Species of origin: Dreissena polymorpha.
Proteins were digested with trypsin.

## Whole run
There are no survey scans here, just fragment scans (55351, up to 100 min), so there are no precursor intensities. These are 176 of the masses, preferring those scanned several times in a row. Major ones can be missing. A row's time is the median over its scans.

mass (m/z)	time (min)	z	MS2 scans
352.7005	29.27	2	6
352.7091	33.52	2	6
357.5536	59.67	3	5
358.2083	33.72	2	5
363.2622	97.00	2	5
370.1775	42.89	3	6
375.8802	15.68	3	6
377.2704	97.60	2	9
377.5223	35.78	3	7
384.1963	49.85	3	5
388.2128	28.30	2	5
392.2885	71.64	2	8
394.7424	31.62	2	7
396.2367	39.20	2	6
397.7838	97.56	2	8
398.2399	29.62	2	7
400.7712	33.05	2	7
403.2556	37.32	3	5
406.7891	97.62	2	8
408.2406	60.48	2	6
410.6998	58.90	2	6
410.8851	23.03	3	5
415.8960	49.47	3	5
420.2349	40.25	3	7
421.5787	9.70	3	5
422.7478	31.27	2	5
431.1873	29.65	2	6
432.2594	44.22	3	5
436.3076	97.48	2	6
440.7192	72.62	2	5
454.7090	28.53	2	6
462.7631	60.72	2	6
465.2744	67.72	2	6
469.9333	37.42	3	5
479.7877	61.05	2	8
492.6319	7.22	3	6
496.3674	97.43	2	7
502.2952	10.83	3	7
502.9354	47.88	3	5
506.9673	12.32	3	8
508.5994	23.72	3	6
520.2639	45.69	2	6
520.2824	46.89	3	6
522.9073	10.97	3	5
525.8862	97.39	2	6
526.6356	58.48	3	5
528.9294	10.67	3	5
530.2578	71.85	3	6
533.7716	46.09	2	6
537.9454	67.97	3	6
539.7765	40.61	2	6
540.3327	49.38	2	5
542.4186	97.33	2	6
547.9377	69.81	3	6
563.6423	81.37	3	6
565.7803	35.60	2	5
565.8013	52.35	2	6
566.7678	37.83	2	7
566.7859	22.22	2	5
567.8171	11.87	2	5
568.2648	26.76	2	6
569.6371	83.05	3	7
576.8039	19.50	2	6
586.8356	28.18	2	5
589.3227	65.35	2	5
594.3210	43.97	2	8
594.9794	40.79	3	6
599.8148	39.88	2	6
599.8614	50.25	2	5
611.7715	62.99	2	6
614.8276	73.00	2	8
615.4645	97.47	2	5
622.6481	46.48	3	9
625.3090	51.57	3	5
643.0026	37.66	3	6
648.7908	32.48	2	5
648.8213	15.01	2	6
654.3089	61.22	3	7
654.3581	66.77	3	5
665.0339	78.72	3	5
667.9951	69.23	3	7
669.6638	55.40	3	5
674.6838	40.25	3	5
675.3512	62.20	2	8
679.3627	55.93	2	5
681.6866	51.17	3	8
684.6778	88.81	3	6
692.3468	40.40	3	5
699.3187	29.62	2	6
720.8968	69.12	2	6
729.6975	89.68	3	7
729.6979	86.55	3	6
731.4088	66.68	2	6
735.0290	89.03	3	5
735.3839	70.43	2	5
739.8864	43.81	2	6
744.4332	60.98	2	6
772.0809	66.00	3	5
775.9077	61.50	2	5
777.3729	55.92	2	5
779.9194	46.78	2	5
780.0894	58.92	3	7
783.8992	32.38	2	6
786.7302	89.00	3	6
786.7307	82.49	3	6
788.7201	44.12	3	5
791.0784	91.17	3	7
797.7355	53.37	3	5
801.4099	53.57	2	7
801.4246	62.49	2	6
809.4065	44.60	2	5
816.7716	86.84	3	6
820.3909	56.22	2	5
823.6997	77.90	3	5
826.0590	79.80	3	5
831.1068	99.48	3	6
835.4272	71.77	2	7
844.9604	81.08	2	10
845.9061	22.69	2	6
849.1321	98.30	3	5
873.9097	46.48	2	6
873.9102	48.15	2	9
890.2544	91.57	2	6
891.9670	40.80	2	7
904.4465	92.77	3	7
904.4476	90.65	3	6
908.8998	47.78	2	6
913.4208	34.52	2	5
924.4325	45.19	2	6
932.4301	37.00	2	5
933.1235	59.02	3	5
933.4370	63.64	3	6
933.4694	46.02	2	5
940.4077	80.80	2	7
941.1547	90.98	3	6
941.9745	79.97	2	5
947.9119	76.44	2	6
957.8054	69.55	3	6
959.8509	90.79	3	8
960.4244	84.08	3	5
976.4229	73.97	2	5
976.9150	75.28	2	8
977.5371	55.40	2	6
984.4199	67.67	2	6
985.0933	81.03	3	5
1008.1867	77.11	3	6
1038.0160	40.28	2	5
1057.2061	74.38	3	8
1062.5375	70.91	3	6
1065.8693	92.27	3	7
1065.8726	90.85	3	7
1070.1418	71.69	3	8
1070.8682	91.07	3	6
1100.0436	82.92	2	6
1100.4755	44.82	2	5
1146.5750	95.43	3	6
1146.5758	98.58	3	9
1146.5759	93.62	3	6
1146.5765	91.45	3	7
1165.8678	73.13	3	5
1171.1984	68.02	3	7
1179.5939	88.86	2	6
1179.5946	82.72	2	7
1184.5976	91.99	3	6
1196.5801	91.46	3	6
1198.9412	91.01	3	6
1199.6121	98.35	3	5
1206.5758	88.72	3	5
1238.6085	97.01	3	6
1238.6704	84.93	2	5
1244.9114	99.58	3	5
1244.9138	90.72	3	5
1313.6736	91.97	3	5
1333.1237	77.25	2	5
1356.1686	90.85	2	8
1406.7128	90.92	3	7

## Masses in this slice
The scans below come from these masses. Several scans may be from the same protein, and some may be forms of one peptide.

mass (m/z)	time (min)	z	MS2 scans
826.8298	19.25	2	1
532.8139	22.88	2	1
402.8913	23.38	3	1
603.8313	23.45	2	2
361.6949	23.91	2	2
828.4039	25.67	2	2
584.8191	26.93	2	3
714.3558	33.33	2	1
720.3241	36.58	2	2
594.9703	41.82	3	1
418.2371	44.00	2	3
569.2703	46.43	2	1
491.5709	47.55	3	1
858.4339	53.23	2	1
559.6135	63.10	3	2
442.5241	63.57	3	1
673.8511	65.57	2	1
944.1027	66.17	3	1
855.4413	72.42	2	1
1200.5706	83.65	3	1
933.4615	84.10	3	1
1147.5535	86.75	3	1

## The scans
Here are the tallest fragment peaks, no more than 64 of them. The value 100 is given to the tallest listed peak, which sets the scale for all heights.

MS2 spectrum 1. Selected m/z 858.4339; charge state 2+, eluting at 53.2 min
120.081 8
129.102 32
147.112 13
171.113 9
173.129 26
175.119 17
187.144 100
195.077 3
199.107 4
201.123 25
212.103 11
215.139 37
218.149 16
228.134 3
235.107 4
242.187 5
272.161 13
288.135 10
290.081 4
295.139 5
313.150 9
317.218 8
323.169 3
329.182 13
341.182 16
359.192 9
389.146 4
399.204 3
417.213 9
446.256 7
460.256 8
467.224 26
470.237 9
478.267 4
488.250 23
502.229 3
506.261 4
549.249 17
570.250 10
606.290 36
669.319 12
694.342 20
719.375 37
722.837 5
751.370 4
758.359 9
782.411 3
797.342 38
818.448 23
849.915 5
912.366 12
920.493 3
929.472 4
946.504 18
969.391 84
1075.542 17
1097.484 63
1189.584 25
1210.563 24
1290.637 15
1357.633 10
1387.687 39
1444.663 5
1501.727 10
Peptide candidates:
1) TINPTNEQVIC[Carbamidomethyl]EVAK (near certain)
From: formyltetrahydrofolate dehydrogenase (DPMN_000340, A0A9D4RPE9)
Peaks accounted for: 147.112 y1; 218.149 y2; 317.218 y3; 446.256 y4; 606.290 y5; 719.375 y6; 818.448 y7; 946.504 y8; 1075.542 y9; 1189.584 y10; 1290.637 y11; 1387.687 y12; 694.342 y12^2; 1501.727 y13; 751.370 y13^2; 215.139 b2; 329.182 b3; 129.102 y1-H2O; 201.123 y2-NH3; 929.472 y8-NH3; 187.144 a2; 849.915 parent-NH3^2; 171.113 int VA; 199.107 int PT; 212.103 int NP; 228.134 int IN; 290.081 int C[Carbamidomethyl]E; 295.139 int NPT-H2O; 313.150 int NPT; 389.146 int C[Carbamidomethyl]EV; 502.229 int VIC[Carbamidomethyl]E; 570.250 int PTNEQ; 669.319 int PTNEQV
Probable co-eluting peptide: SLASFIKGDTGGDYER (2+, m/z 858.42): 175.119 y1; 272.161 b3; 359.192 b4; 467.224 y3; 506.261 b5; 797.342 y7; 912.366 y8; 969.391 y9; 1097.484 y10; 1210.563 y11; 1357.633 y12; 1444.663 y13

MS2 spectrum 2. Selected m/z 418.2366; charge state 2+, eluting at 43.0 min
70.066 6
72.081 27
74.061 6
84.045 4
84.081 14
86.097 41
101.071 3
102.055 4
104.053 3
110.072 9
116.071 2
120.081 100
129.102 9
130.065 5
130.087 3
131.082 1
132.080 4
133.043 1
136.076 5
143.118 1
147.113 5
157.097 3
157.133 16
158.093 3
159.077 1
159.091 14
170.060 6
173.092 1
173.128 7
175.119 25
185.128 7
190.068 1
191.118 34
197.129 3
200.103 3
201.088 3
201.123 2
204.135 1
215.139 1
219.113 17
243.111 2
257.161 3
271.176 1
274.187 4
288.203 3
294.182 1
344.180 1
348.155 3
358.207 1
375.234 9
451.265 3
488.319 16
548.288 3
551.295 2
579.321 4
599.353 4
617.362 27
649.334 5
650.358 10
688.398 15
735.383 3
Peptide candidates:
1) FAELTVR (near certain)
From: formyltetrahydrofolate dehydrogenase (DPMN_000340, A0A9D4RPE9)
Peaks accounted for: 175.119 y1; 274.187 y2; 375.234 y3; 488.319 y4; 617.362 y5; 688.398 y6; 219.113 b2; 348.155 b3; 158.093 y1-NH3; 257.161 y2-NH3; 358.207 y3-NH3; 599.353 y5-H2O; 191.118 a2; 173.092 int AE-CO; 173.128 int TV-CO; 197.129 int LT-H2O; 201.088 int AE; 201.123 int TV; 215.139 int LT; 344.180 int ELT; 72.081 immonium V; 74.061 immonium T; 84.045 immonium E-H2O; 86.097 immonium L/I; 102.055 immonium E; 120.081 immonium F

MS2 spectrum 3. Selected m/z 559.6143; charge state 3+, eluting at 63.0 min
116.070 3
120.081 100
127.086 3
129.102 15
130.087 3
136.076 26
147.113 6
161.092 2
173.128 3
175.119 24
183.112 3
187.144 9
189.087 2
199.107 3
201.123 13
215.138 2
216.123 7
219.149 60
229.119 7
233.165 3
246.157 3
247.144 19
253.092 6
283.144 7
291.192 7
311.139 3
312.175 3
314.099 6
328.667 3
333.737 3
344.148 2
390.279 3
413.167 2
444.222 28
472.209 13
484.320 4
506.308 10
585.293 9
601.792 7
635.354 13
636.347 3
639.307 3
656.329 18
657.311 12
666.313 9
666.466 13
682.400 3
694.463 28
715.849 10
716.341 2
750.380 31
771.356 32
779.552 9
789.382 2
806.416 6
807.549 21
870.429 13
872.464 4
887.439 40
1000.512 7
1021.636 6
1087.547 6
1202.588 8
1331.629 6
Peptide candidates:
1) VFVEDSIHDEFLAR (near certain)
From: formyltetrahydrofolate dehydrogenase (DPMN_000340, A0A9D4RPE9)
Peaks accounted for: 175.119 y1; 246.157 y2; 506.308 y4; 635.354 y5; 750.380 y6; 887.439 y7; 444.222 y7^2; 1000.512 y8; 1087.547 y9; 1202.588 y10; 601.792 y10^2; 1331.629 y11; 666.313 y11^2; 715.849 y12^2; 789.382 y13^2; 247.144 b2; 716.341 b12^2; 657.311 y11-H2O^2; 219.149 a2; 173.128 int SI-CO; 183.112 int SI-H2O; 201.123 int SI; 229.119 int VE; 253.092 int HD; 120.081 immonium F
Probable co-eluting peptide: ITRLPLLVDAIC[Carbamidomethyl]HR (3+, m/z 559.66): 215.138 b2; 312.175 y2; 472.209 y3; 484.320 b4; 585.293 y4; 656.329 y5; 694.463 b6; 771.356 y6; 807.549 b7; 870.429 y7; 1021.636 b9

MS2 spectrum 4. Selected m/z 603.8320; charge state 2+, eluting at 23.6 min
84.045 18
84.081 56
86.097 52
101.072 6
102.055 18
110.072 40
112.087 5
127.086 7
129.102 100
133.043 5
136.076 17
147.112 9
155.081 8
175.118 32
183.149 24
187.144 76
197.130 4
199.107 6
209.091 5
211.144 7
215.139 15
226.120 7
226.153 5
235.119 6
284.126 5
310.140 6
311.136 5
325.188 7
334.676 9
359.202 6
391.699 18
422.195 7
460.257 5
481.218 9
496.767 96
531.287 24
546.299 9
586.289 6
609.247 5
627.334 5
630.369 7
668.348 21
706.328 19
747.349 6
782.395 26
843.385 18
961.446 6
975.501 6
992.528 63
Peptide candidates:
1) TIPINHATPSR (near certain)
From: formyltetrahydrofolate dehydrogenase (DPMN_000340, A0A9D4RPE9)
Peaks accounted for: 175.118 y1; 359.202 y3; 460.257 y4; 531.287 y5; 668.348 y6; 334.676 y6^2; 782.395 y7; 391.699 y7^2; 992.528 y9; 496.767 y9^2; 215.139 b2; 975.501 y9-NH3; 197.130 b2-H2O; 187.144 a2; 183.149 int IP-CO; 199.107 int TP; 211.144 int IP; 325.188 int PIN; 86.097 immonium L/I; 110.072 immonium H; 112.087 immonium R-NH3

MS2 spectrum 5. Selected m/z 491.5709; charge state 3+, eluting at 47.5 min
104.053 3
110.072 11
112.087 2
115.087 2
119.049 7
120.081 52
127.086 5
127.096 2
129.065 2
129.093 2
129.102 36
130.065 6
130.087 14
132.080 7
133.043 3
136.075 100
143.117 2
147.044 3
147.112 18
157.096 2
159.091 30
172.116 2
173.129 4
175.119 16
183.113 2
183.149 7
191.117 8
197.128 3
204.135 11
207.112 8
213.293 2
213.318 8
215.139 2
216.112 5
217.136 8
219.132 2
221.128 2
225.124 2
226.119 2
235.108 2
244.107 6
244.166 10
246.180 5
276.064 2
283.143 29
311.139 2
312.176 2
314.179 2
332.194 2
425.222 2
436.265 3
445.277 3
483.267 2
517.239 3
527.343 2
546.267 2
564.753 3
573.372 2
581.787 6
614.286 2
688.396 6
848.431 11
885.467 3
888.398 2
Peptide candidates:
1) YFAGWC[Carbamidomethyl]DKIQGK (near certain)
From: formyltetrahydrofolate dehydrogenase (DPMN_000340, A0A9D4RPE9)
Peaks accounted for: 147.112 y1; 204.135 y2; 332.194 y3; 445.277 y4; 573.372 y5; 688.396 y6; 848.431 y7; 546.267 y9^2; 581.787 y10^2; 311.139 b2; 129.102 y1-H2O; 130.087 y1-NH3; 283.143 a2; 129.065 int AG; 216.112 int GW-CO; 244.107 int GW; 276.064 int C[Carbamidomethyl]D; 120.081 immonium F; 133.043 immonium C(cam); 136.075 immonium Y; 159.091 immonium W

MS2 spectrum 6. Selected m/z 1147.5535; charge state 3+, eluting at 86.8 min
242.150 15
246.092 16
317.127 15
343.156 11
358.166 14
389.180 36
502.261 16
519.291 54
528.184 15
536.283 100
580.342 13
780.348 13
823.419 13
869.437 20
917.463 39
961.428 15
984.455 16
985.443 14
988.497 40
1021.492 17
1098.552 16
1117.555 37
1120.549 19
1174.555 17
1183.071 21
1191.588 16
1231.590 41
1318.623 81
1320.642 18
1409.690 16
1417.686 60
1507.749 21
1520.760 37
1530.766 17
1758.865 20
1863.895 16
Peptide candidates:
1) MNANNMALTIPYQLFIDN[Deamidated]EFLDSSDGKTFK at M+2 (toss-up)
2) MNANNMALTIPYQLFIDNEFLDSSDGKTFK at M+3 (long shot)
3) MNANNMALTIPYQ[Deamidated]LFIDNEFLDSSDGKTFK at M+2 (long shot)
Either deamidation, or the instrument picked a heavier isotope.
From: formyltetrahydrofolate dehydrogenase (DPMN_000340, A0A9D4RPE9)
Peaks accounted for (best match): 580.342 y5; 869.437 y8; 984.455 y9; 1863.895 y16; 1183.071 y20^2; 246.092 b2; 317.127 b3; 961.428 b9; 1174.555 y20-NH3^2; 528.184 b5-NH3

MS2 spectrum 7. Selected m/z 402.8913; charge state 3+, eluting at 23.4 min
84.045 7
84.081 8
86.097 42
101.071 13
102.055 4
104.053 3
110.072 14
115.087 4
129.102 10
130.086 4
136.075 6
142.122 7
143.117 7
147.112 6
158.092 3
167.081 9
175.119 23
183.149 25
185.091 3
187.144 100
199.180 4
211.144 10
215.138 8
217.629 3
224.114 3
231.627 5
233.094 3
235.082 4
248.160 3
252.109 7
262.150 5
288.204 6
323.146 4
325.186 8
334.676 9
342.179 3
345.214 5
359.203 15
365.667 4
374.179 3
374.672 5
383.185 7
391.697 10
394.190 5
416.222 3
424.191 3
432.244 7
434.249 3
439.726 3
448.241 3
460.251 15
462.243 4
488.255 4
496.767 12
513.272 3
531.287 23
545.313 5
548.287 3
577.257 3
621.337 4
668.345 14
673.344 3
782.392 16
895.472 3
The same neutral mass as scan 4, at another charge and at about the same time. Recurring here: scan 4's y3, y4, y5, y6, y6^2, y7, y7^2 and y9^2.
Peptide candidates:
1) TIPINHATPSR (near certain)
From: formyltetrahydrofolate dehydrogenase (DPMN_000340, A0A9D4RPE9)
Peaks accounted for: 175.119 y1; 262.150 y2; 359.203 y3; 460.251 y4; 531.287 y5; 668.345 y6; 334.676 y6^2; 782.392 y7; 391.697 y7^2; 895.472 y8; 448.241 y8^2; 496.767 y9^2; 215.138 b2; 158.092 y1-NH3; 342.179 y3-NH3; 513.272 y5-H2O; 383.185 y7-NH3^2; 439.726 y8-NH3^2; 488.255 y9-NH3^2; 416.222 b8-NH3^2; 187.144 a2; 167.081 int PS-H2O; 183.149 int IP-CO; 185.091 int PS; 211.144 int IP; 224.114 int NH-CO; 252.109 int NH; 323.146 int NHA; 325.186 int PIN; 424.191 int NHAT; 462.243 int PINH; 86.097 immonium L/I; 110.072 immonium H

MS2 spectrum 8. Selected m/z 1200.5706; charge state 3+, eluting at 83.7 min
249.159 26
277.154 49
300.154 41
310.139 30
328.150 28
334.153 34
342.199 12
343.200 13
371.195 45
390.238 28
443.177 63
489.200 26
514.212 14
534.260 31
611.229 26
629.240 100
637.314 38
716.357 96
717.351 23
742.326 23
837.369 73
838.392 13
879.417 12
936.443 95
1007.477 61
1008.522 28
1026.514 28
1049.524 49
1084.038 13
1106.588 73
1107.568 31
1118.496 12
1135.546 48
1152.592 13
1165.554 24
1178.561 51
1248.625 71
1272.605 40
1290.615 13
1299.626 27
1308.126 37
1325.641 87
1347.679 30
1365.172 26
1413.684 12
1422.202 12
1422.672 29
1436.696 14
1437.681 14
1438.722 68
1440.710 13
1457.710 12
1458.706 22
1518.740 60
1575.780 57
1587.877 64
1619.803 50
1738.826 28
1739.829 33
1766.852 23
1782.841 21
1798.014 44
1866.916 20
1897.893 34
Peptide candidates:
1) EIPTEDADIASQYDALQYHLFELGYPETVDR at M+1 (very likely)
From: ATP-grasp domain-containing protein (DPMN_007915, A0A9D4MXD5)
Peaks accounted for: 716.357 y6; 879.417 y7; 936.443 y8; 1049.524 y9; 1178.561 y10; 1325.641 y11; 1438.722 y12; 1575.780 y13; 1738.826 y14; 1866.916 y15; 1272.605 y21^2; 1308.126 y22^2; 1457.710 y25^2; 1299.626 y22-NH3^2; 1413.684 y24-NH3^2; 300.154 int ADI; 310.139 int PTE-H2O; 328.150 int PTE; 371.195 int ADIA; 443.177 int PTED; 514.212 int PTEDA; 629.240 int PTEDAD; 1739.829 y14 M+1

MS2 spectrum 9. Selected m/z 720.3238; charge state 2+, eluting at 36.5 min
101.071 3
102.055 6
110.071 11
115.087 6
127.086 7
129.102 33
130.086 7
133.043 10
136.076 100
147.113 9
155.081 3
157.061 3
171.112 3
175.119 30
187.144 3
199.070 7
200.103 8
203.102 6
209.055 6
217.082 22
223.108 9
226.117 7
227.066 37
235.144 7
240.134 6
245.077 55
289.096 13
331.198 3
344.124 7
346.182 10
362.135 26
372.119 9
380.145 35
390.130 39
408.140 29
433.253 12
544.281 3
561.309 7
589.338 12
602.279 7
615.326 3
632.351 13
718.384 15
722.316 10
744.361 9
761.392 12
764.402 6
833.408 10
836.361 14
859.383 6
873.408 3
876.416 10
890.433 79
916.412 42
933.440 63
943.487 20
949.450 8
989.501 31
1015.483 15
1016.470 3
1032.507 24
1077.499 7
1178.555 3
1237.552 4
Peptide candidates:
1) TTC[Carbamidomethyl]GALNGGFDGNR (likely)
From: Uncharacterized protein (DPMN_076424, A0A9D3YK29), if the peptide is right
Peaks accounted for: 175.119 y1; 346.182 y3; 722.316 y7; 836.361 y8; 949.450 y9; 1077.499 y11; 1237.552 y12; 203.102 b2; 133.043 immonium C(cam)

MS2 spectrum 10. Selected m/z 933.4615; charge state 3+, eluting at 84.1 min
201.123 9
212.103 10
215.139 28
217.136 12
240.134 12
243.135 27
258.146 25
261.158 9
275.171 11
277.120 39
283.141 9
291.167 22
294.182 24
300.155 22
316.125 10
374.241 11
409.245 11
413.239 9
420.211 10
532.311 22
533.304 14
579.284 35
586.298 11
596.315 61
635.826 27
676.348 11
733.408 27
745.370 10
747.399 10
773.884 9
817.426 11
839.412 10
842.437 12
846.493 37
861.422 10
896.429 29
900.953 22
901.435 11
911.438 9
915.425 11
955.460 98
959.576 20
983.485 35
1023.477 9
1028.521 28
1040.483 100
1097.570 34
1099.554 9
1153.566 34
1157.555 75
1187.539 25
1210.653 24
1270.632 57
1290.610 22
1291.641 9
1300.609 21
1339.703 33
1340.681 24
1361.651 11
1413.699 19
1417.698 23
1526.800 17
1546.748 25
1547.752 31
Peptide candidates:
1) WEINRSELELFEVLGSGC[Carbamidomethyl]FGTVQK (near certain)
From: Tyrosine-protein kinase (DPMN_113413, A0A9D4QRJ1)
Peaks accounted for: 275.171 y2; 374.241 y3; 532.311 y5; 839.412 y7; 420.211 y7^2; 896.429 y8; 1040.483 y10; 1153.566 y11; 316.125 b2; 915.425 b7; 1028.521 b8; 1157.555 b9; 579.284 b9^2; 1270.632 b10; 635.826 b10^2; 1417.698 b11; 1546.748 b12; 773.884 b12^2; 258.146 y2-NH3; 1023.477 y10-NH3; 1547.752 b12 M+1
Probable co-eluting peptide: GLELLELNGQLVYFTR (2+, m/z 933.01): 300.155 b3; 413.239 b4; 586.298 y4; 1097.570 y9; 1210.653 y10; 1339.703 y11

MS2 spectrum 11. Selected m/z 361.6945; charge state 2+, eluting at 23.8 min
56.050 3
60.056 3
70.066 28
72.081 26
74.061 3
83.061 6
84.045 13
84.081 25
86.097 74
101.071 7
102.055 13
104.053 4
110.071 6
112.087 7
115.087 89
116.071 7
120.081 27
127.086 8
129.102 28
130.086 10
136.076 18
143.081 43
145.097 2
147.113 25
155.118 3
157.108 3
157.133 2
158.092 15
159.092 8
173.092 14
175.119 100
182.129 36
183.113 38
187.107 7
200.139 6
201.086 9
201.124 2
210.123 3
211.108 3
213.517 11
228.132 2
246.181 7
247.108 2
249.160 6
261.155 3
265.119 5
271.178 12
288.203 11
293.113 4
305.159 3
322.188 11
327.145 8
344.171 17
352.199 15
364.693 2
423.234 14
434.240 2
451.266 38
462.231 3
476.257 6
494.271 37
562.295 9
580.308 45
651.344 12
Peptide candidates: no confident match

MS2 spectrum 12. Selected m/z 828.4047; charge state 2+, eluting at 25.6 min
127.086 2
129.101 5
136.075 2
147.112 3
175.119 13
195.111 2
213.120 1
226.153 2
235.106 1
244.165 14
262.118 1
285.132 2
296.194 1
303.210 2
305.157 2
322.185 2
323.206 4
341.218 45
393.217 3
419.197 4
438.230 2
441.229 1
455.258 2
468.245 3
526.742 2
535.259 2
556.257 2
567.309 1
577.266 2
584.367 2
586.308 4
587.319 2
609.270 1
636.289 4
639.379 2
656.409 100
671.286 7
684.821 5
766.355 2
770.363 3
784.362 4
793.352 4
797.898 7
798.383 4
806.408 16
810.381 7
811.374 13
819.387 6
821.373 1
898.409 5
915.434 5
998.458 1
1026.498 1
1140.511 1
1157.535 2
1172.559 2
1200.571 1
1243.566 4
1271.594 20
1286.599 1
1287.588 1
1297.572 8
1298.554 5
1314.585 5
Peptide candidates:
1) KQMKNQQTTMDFR (likely)
From: Uncharacterized protein (DPMN_113392, A0A9D4KIK7), if the peptide is right
Peaks accounted for: 175.119 y1; 322.185 y2; 898.409 y7; 1140.511 y9; 305.157 y2-NH3

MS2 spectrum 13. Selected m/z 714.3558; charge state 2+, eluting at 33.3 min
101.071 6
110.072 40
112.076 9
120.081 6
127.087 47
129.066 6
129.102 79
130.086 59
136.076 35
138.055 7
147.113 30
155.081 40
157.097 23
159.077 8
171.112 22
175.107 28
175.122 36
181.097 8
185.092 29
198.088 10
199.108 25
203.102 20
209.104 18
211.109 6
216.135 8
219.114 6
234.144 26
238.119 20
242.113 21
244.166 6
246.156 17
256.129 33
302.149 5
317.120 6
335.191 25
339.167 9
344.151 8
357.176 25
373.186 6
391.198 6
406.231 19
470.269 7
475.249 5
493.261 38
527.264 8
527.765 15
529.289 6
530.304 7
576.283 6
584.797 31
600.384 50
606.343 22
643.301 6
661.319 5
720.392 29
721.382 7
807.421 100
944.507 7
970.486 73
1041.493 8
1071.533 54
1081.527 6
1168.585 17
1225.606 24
Peptide candidates:
1) TTGPTYSNLSATSK (near certain)
From: Uncharacterized protein (DPMN_076424, A0A9D3YK29)
Peaks accounted for: 147.113 y1; 234.144 y2; 335.191 y3; 406.231 y4; 493.261 y5; 606.343 y6; 720.392 y7; 807.421 y8; 970.486 y9; 1071.533 y10; 1168.585 y11; 584.797 y11^2; 1225.606 y12; 203.102 b2; 357.176 b4; 129.102 y1-H2O; 130.086 y1-NH3; 216.135 y2-H2O; 475.249 y5-H2O; 527.264 y10-H2O^2; 576.283 y11-NH3^2; 185.092 b2-H2O; 242.113 b3-H2O; 339.167 b4-H2O; 175.107 a2; 127.087 int GP-CO; 155.081 int GP; 159.077 int TG; 171.112 int PT-CO; 181.097 int PT-H2O; 199.108 int PT; 238.119 int TGP-H2O; 256.129 int TGP; 136.076 immonium Y

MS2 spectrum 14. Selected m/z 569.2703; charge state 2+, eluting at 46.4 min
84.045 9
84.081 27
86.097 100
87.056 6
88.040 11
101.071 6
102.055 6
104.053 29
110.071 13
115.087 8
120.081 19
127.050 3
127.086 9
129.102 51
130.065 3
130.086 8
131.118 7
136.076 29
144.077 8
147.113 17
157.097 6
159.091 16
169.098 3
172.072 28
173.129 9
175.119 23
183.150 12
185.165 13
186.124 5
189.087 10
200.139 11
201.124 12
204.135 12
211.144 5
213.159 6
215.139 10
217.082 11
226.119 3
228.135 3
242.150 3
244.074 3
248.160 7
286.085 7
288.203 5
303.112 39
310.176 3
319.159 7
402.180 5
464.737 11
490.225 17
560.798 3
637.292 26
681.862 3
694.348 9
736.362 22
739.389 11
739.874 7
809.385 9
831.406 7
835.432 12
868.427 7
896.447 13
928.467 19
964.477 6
Peptide candidates:
1) NGMVVFGNDGK (near certain)
From: formyltetrahydrofolate dehydrogenase (DPMN_000340, A0A9D4RPE9)
Peaks accounted for: 147.113 y1; 204.135 y2; 319.159 y3; 490.225 y5; 637.292 y6; 736.362 y7; 835.432 y8; 172.072 b2; 303.112 b3; 402.180 b4; 129.102 y1-H2O; 130.086 y1-NH3; 186.124 y2-H2O; 286.085 b3-NH3; 87.056 a1; 144.077 a2; 84.081 immonium K-NH3; 88.040 immonium D; 104.053 immonium M; 120.081 immonium F

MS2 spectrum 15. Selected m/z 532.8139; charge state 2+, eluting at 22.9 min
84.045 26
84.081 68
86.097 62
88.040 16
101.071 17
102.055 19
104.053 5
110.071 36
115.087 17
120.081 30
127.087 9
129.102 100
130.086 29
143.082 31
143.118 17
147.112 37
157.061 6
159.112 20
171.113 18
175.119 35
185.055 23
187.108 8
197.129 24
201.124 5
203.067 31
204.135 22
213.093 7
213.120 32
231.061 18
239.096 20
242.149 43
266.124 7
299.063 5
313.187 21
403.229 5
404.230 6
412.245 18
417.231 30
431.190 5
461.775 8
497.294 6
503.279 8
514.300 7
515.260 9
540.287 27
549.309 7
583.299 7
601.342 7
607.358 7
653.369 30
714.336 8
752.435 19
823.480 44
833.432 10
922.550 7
Peptide candidates:
1) AAVAVLHQAGK (near certain)
From: ATP-grasp domain-containing protein (DPMN_007915, A0A9D4MXD5)
Peaks accounted for: 147.112 y1; 204.135 y2; 403.229 y4; 540.287 y5; 653.369 y6; 752.435 y7; 823.480 y8; 412.245 y8^2; 922.550 y9; 461.775 y9^2; 497.294 y10^2; 143.082 b2; 242.149 b3; 313.187 b4; 129.102 y1-H2O; 130.086 y1-NH3; 187.108 y2-NH3; 115.087 a2; 143.118 int AV-CO; 171.113 int AV; 266.124 int HQ; 84.045 immonium Q-NH3; 84.081 immonium K-NH3; 86.097 immonium L/I; 101.071 immonium Q; 110.071 immonium H

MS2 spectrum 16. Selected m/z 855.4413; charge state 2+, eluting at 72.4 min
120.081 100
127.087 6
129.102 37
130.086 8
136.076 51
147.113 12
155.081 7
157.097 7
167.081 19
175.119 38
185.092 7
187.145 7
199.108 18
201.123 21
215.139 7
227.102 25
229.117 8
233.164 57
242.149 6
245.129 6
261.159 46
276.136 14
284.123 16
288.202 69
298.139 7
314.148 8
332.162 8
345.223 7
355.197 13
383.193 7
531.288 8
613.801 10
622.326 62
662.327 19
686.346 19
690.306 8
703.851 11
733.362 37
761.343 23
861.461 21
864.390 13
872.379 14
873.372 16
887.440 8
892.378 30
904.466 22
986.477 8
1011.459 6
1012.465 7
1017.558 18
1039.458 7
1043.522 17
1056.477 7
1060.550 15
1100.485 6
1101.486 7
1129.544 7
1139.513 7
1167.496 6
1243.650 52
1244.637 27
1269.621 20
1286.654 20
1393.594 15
Peptide candidates:
1) FLYPEGVK[Carbamyl]AMGEAVR (very likely)
From: formyltetrahydrofolate dehydrogenase (DPMN_000340, A0A9D4RPE9)
Peaks accounted for: 175.119 y1; 345.223 y3; 531.288 y5; 662.327 y6; 733.362 y7; 904.466 y8; 1060.550 y10; 1286.654 y12; 261.159 b2; 887.440 y8-NH3; 1043.522 y10-NH3; 1269.621 y12-NH3; 233.164 a2; 284.123 int PEG; 383.193 int PEGV; 120.081 immonium F; 136.076 immonium Y

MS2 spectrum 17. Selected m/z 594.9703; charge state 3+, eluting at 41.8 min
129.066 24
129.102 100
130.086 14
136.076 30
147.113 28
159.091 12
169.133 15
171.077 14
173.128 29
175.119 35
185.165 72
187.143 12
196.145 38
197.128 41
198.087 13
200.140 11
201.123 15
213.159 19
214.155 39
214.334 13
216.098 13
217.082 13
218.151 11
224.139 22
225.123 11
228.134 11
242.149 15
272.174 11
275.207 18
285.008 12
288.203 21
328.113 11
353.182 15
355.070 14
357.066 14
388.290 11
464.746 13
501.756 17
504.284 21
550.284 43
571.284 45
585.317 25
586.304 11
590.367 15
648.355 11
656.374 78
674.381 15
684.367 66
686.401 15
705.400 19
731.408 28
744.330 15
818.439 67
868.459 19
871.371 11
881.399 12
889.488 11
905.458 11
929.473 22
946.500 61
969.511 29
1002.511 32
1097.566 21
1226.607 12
Peptide candidates:
1) IVQSEEGATYDAMLKK (near certain)
From: formyltetrahydrofolate dehydrogenase (DPMN_000340, A0A9D4RPE9)
Peaks accounted for: 147.113 y1; 275.207 y2; 388.290 y3; 590.367 y5; 705.400 y6; 868.459 y7; 969.511 y8; 1097.566 y10; 1226.607 y11; 213.159 b2; 129.102 y1-H2O; 130.086 y1-NH3; 185.165 a2; 136.076 immonium Y
Probable co-eluting peptide: EREVGIPPEQSLETAK (3+, m/z 594.98): 218.151 y2; 571.284 b5; 648.355 y6; 684.367 b6; 905.458 y8; 1002.511 y9

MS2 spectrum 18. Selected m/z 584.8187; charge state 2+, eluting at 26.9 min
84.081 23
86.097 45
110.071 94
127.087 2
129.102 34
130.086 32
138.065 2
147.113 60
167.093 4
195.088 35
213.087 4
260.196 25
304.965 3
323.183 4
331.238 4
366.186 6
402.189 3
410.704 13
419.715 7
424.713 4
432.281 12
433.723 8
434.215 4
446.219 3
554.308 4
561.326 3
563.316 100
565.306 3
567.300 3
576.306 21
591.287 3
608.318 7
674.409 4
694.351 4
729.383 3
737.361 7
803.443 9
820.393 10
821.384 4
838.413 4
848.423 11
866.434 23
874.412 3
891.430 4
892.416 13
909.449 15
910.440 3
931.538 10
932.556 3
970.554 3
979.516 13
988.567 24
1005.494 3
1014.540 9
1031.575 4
Peptide candidates:
1) YSRTTQTAIK (likely)
From: Uncharacterized protein (DPMN_035240, A0A9D4RMQ5), if the peptide is right
Peaks accounted for: 147.113 y1; 260.196 y2; 331.238 y3; 432.281 y4; 737.361 b6; 838.413 b7; 419.715 b7^2; 909.449 b8; 129.102 y1-H2O; 130.086 y1-NH3; 988.567 y9-NH3; 591.287 b5-H2O; 820.393 b7-H2O; 821.384 b7-NH3; 410.704 b7-H2O^2; 891.430 b8-H2O; 892.416 b8-NH3; 446.219 b8-H2O^2; 1005.494 b9-NH3; 576.306 parent-NH3^2; 84.081 immonium K-NH3; 86.097 immonium L/I

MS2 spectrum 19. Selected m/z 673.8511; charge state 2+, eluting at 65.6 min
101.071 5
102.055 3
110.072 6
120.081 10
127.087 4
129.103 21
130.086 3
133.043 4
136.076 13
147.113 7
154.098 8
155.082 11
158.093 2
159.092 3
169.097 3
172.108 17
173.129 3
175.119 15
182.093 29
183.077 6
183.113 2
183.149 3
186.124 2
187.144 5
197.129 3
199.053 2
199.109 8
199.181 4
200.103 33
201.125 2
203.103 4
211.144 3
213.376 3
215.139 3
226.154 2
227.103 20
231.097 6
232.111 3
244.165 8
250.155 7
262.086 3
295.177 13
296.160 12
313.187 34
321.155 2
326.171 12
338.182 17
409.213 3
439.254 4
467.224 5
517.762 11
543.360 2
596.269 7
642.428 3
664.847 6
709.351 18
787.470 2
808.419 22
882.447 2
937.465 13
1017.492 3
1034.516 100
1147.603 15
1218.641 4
Peptide candidates:
1) QALPEVLEEYR (near certain)
From: formyltetrahydrofolate dehydrogenase (DPMN_000340, A0A9D4RPE9)
Peaks accounted for: 175.119 y1; 338.182 y2; 467.224 y3; 596.269 y4; 709.351 y5; 808.419 y6; 937.465 y7; 1034.516 y8; 517.762 y8^2; 1147.603 y9; 1218.641 y10; 200.103 b2; 313.187 b3; 158.093 y1-NH3; 321.155 y2-NH3; 1017.492 y8-NH3; 182.093 b2-H2O; 183.077 b2-NH3; 295.177 b3-H2O; 296.160 b3-NH3; 101.071 a1; 172.108 a2; 664.847 parent-H2O^2; 183.149 int LP-CO; 199.109 int PE-CO; 211.144 int LP; 227.103 int PE; 326.171 int PEV; 439.254 int LPEV; 102.055 immonium E; 136.076 immonium Y

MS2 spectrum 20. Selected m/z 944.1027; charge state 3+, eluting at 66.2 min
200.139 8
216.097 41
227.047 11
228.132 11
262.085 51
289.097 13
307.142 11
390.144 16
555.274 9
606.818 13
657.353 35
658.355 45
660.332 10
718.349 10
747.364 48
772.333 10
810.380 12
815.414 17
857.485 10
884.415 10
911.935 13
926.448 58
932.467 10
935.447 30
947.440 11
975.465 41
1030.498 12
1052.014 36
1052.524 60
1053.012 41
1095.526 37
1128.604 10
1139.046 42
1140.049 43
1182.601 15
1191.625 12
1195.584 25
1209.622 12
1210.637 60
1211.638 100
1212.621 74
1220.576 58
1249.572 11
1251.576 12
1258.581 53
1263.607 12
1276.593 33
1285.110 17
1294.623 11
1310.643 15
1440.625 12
Peptide candidates:
1) TC[Carbamidomethyl]QYSSPSYLIRDPADIDAIC[Carbamidomethyl]NNR at M+1 (very likely)
From: ATP-grasp domain-containing protein (DPMN_007915, A0A9D4MXD5)
Peaks accounted for: 975.465 y8; 1258.581 y11; 1052.014 y18^2; 1095.526 y19^2; 1139.046 y20^2; 1220.576 y21^2; 262.085 b2; 390.144 b3; 1052.524 y18^2 M+1

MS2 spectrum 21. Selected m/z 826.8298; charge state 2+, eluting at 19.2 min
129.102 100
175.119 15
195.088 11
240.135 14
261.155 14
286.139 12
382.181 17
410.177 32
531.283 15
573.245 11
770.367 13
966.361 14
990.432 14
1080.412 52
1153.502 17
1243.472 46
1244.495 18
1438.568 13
Peptide candidates:
1) SQGHYNC[Carbamidomethyl]C[Carbamidomethyl]DQIDR (very likely)
From: Tyrosine-protein kinase (DPMN_113413, A0A9D4QRJ1)
Peaks accounted for: 175.119 y1; 531.283 y4; 966.361 y7; 1080.412 y8; 1243.472 y9; 410.177 b4; 573.245 b5; 382.181 a4; 195.088 int GH

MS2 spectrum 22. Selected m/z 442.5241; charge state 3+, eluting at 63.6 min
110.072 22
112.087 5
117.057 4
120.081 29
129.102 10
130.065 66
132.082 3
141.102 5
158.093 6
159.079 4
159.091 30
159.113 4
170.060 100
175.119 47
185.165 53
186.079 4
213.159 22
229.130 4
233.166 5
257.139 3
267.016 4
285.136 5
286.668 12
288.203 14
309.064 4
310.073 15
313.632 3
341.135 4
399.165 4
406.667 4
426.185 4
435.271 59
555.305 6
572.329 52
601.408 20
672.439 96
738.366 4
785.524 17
Peptide candidates: no confident match

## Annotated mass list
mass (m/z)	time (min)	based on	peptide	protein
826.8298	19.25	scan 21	SQGHYNC[Carbamidomethyl]C[Carbamidomethyl]DQIDR	Tyrosine-protein kinase (A0A9D4QRJ1)
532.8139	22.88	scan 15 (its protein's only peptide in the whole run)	AAVAVLHQAGK	ATP-grasp domain-containing protein (A0A9D4MXD5) (rests on one peptide)
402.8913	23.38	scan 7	TIPINHATPSR	formyltetrahydrofolate dehydrogenase (A0A9D4RPE9)
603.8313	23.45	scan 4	TIPINHATPSR	formyltetrahydrofolate dehydrogenase (A0A9D4RPE9)
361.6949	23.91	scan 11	unassigned	-
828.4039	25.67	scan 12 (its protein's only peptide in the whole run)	KQMKNQQTTMDFR (uncertain)	Uncharacterized protein (A0A9D4KIK7), if the peptide is right (rests on one peptide)
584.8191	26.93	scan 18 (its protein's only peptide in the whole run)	YSRTTQTAIK (uncertain)	Uncharacterized protein (A0A9D4RMQ5), if the peptide is right (rests on one peptide)
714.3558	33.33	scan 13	TTGPTYSNLSATSK	Uncharacterized protein (A0A9D3YK29)
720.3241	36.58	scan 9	TTC[Carbamidomethyl]GALNGGFDGNR (uncertain)	Uncharacterized protein (A0A9D3YK29), if the peptide is right
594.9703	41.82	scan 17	IVQSEEGATYDAMLKK	formyltetrahydrofolate dehydrogenase (A0A9D4RPE9)
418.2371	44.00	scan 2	FAELTVR	formyltetrahydrofolate dehydrogenase (A0A9D4RPE9)
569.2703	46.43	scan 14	NGMVVFGNDGK	formyltetrahydrofolate dehydrogenase (A0A9D4RPE9)
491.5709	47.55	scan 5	YFAGWC[Carbamidomethyl]DKIQGK	formyltetrahydrofolate dehydrogenase (A0A9D4RPE9)
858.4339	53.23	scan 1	TINPTNEQVIC[Carbamidomethyl]EVAK	formyltetrahydrofolate dehydrogenase (A0A9D4RPE9)
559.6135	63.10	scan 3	VFVEDSIHDEFLAR	formyltetrahydrofolate dehydrogenase (A0A9D4RPE9)
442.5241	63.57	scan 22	unassigned	-
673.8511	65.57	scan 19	QALPEVLEEYR	formyltetrahydrofolate dehydrogenase (A0A9D4RPE9)
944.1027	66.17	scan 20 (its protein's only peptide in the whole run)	TC[Carbamidomethyl]QYSSPSYLIRDPADIDAIC[Carbamidomethyl]NNR at M+1	ATP-grasp domain-containing protein (A0A9D4MXD5) (rests on one peptide)
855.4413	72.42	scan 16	FLYPEGVK[Carbamyl]AMGEAVR	formyltetrahydrofolate dehydrogenase (A0A9D4RPE9)
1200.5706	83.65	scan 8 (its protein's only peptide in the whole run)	EIPTEDADIASQYDALQYHLFELGYPETVDR at M+1	ATP-grasp domain-containing protein (A0A9D4MXD5) (rests on one peptide)
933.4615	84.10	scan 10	WEINRSELELFEVLGSGC[Carbamidomethyl]FGTVQK	Tyrosine-protein kinase (A0A9D4QRJ1)
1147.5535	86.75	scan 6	MNANNMALTIPYQLFIDN[Deamidated]EFLDSSDGKTFK at M+2 (uncertain)	formyltetrahydrofolate dehydrogenase (A0A9D4RPE9)

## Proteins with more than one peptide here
- Scans 1, 2, 3, 4, 5, 6, 7, 14, 16, 17 and 19: 10 peptides of formyltetrahydrofolate dehydrogenase (DPMN_000340, A0A9D4RPE9). These scans cover residues 343-353, 446-460, 470-485, 553-563, 688-732, 809-831, 886-892 and 990-1003 of its 1181 residues.
- Scans 8, 15 and 20: 3 peptides of ATP-grasp domain-containing protein (DPMN_007915, A0A9D4MXD5). These scans cover residues 47-77, 92-102 and 684-707 of its 990 residues.
- Scans 10 and 21: 2 peptides of Tyrosine-protein kinase (DPMN_113413, A0A9D4QRJ1). These scans cover residues 99-111 and 345-368 of its 494 residues.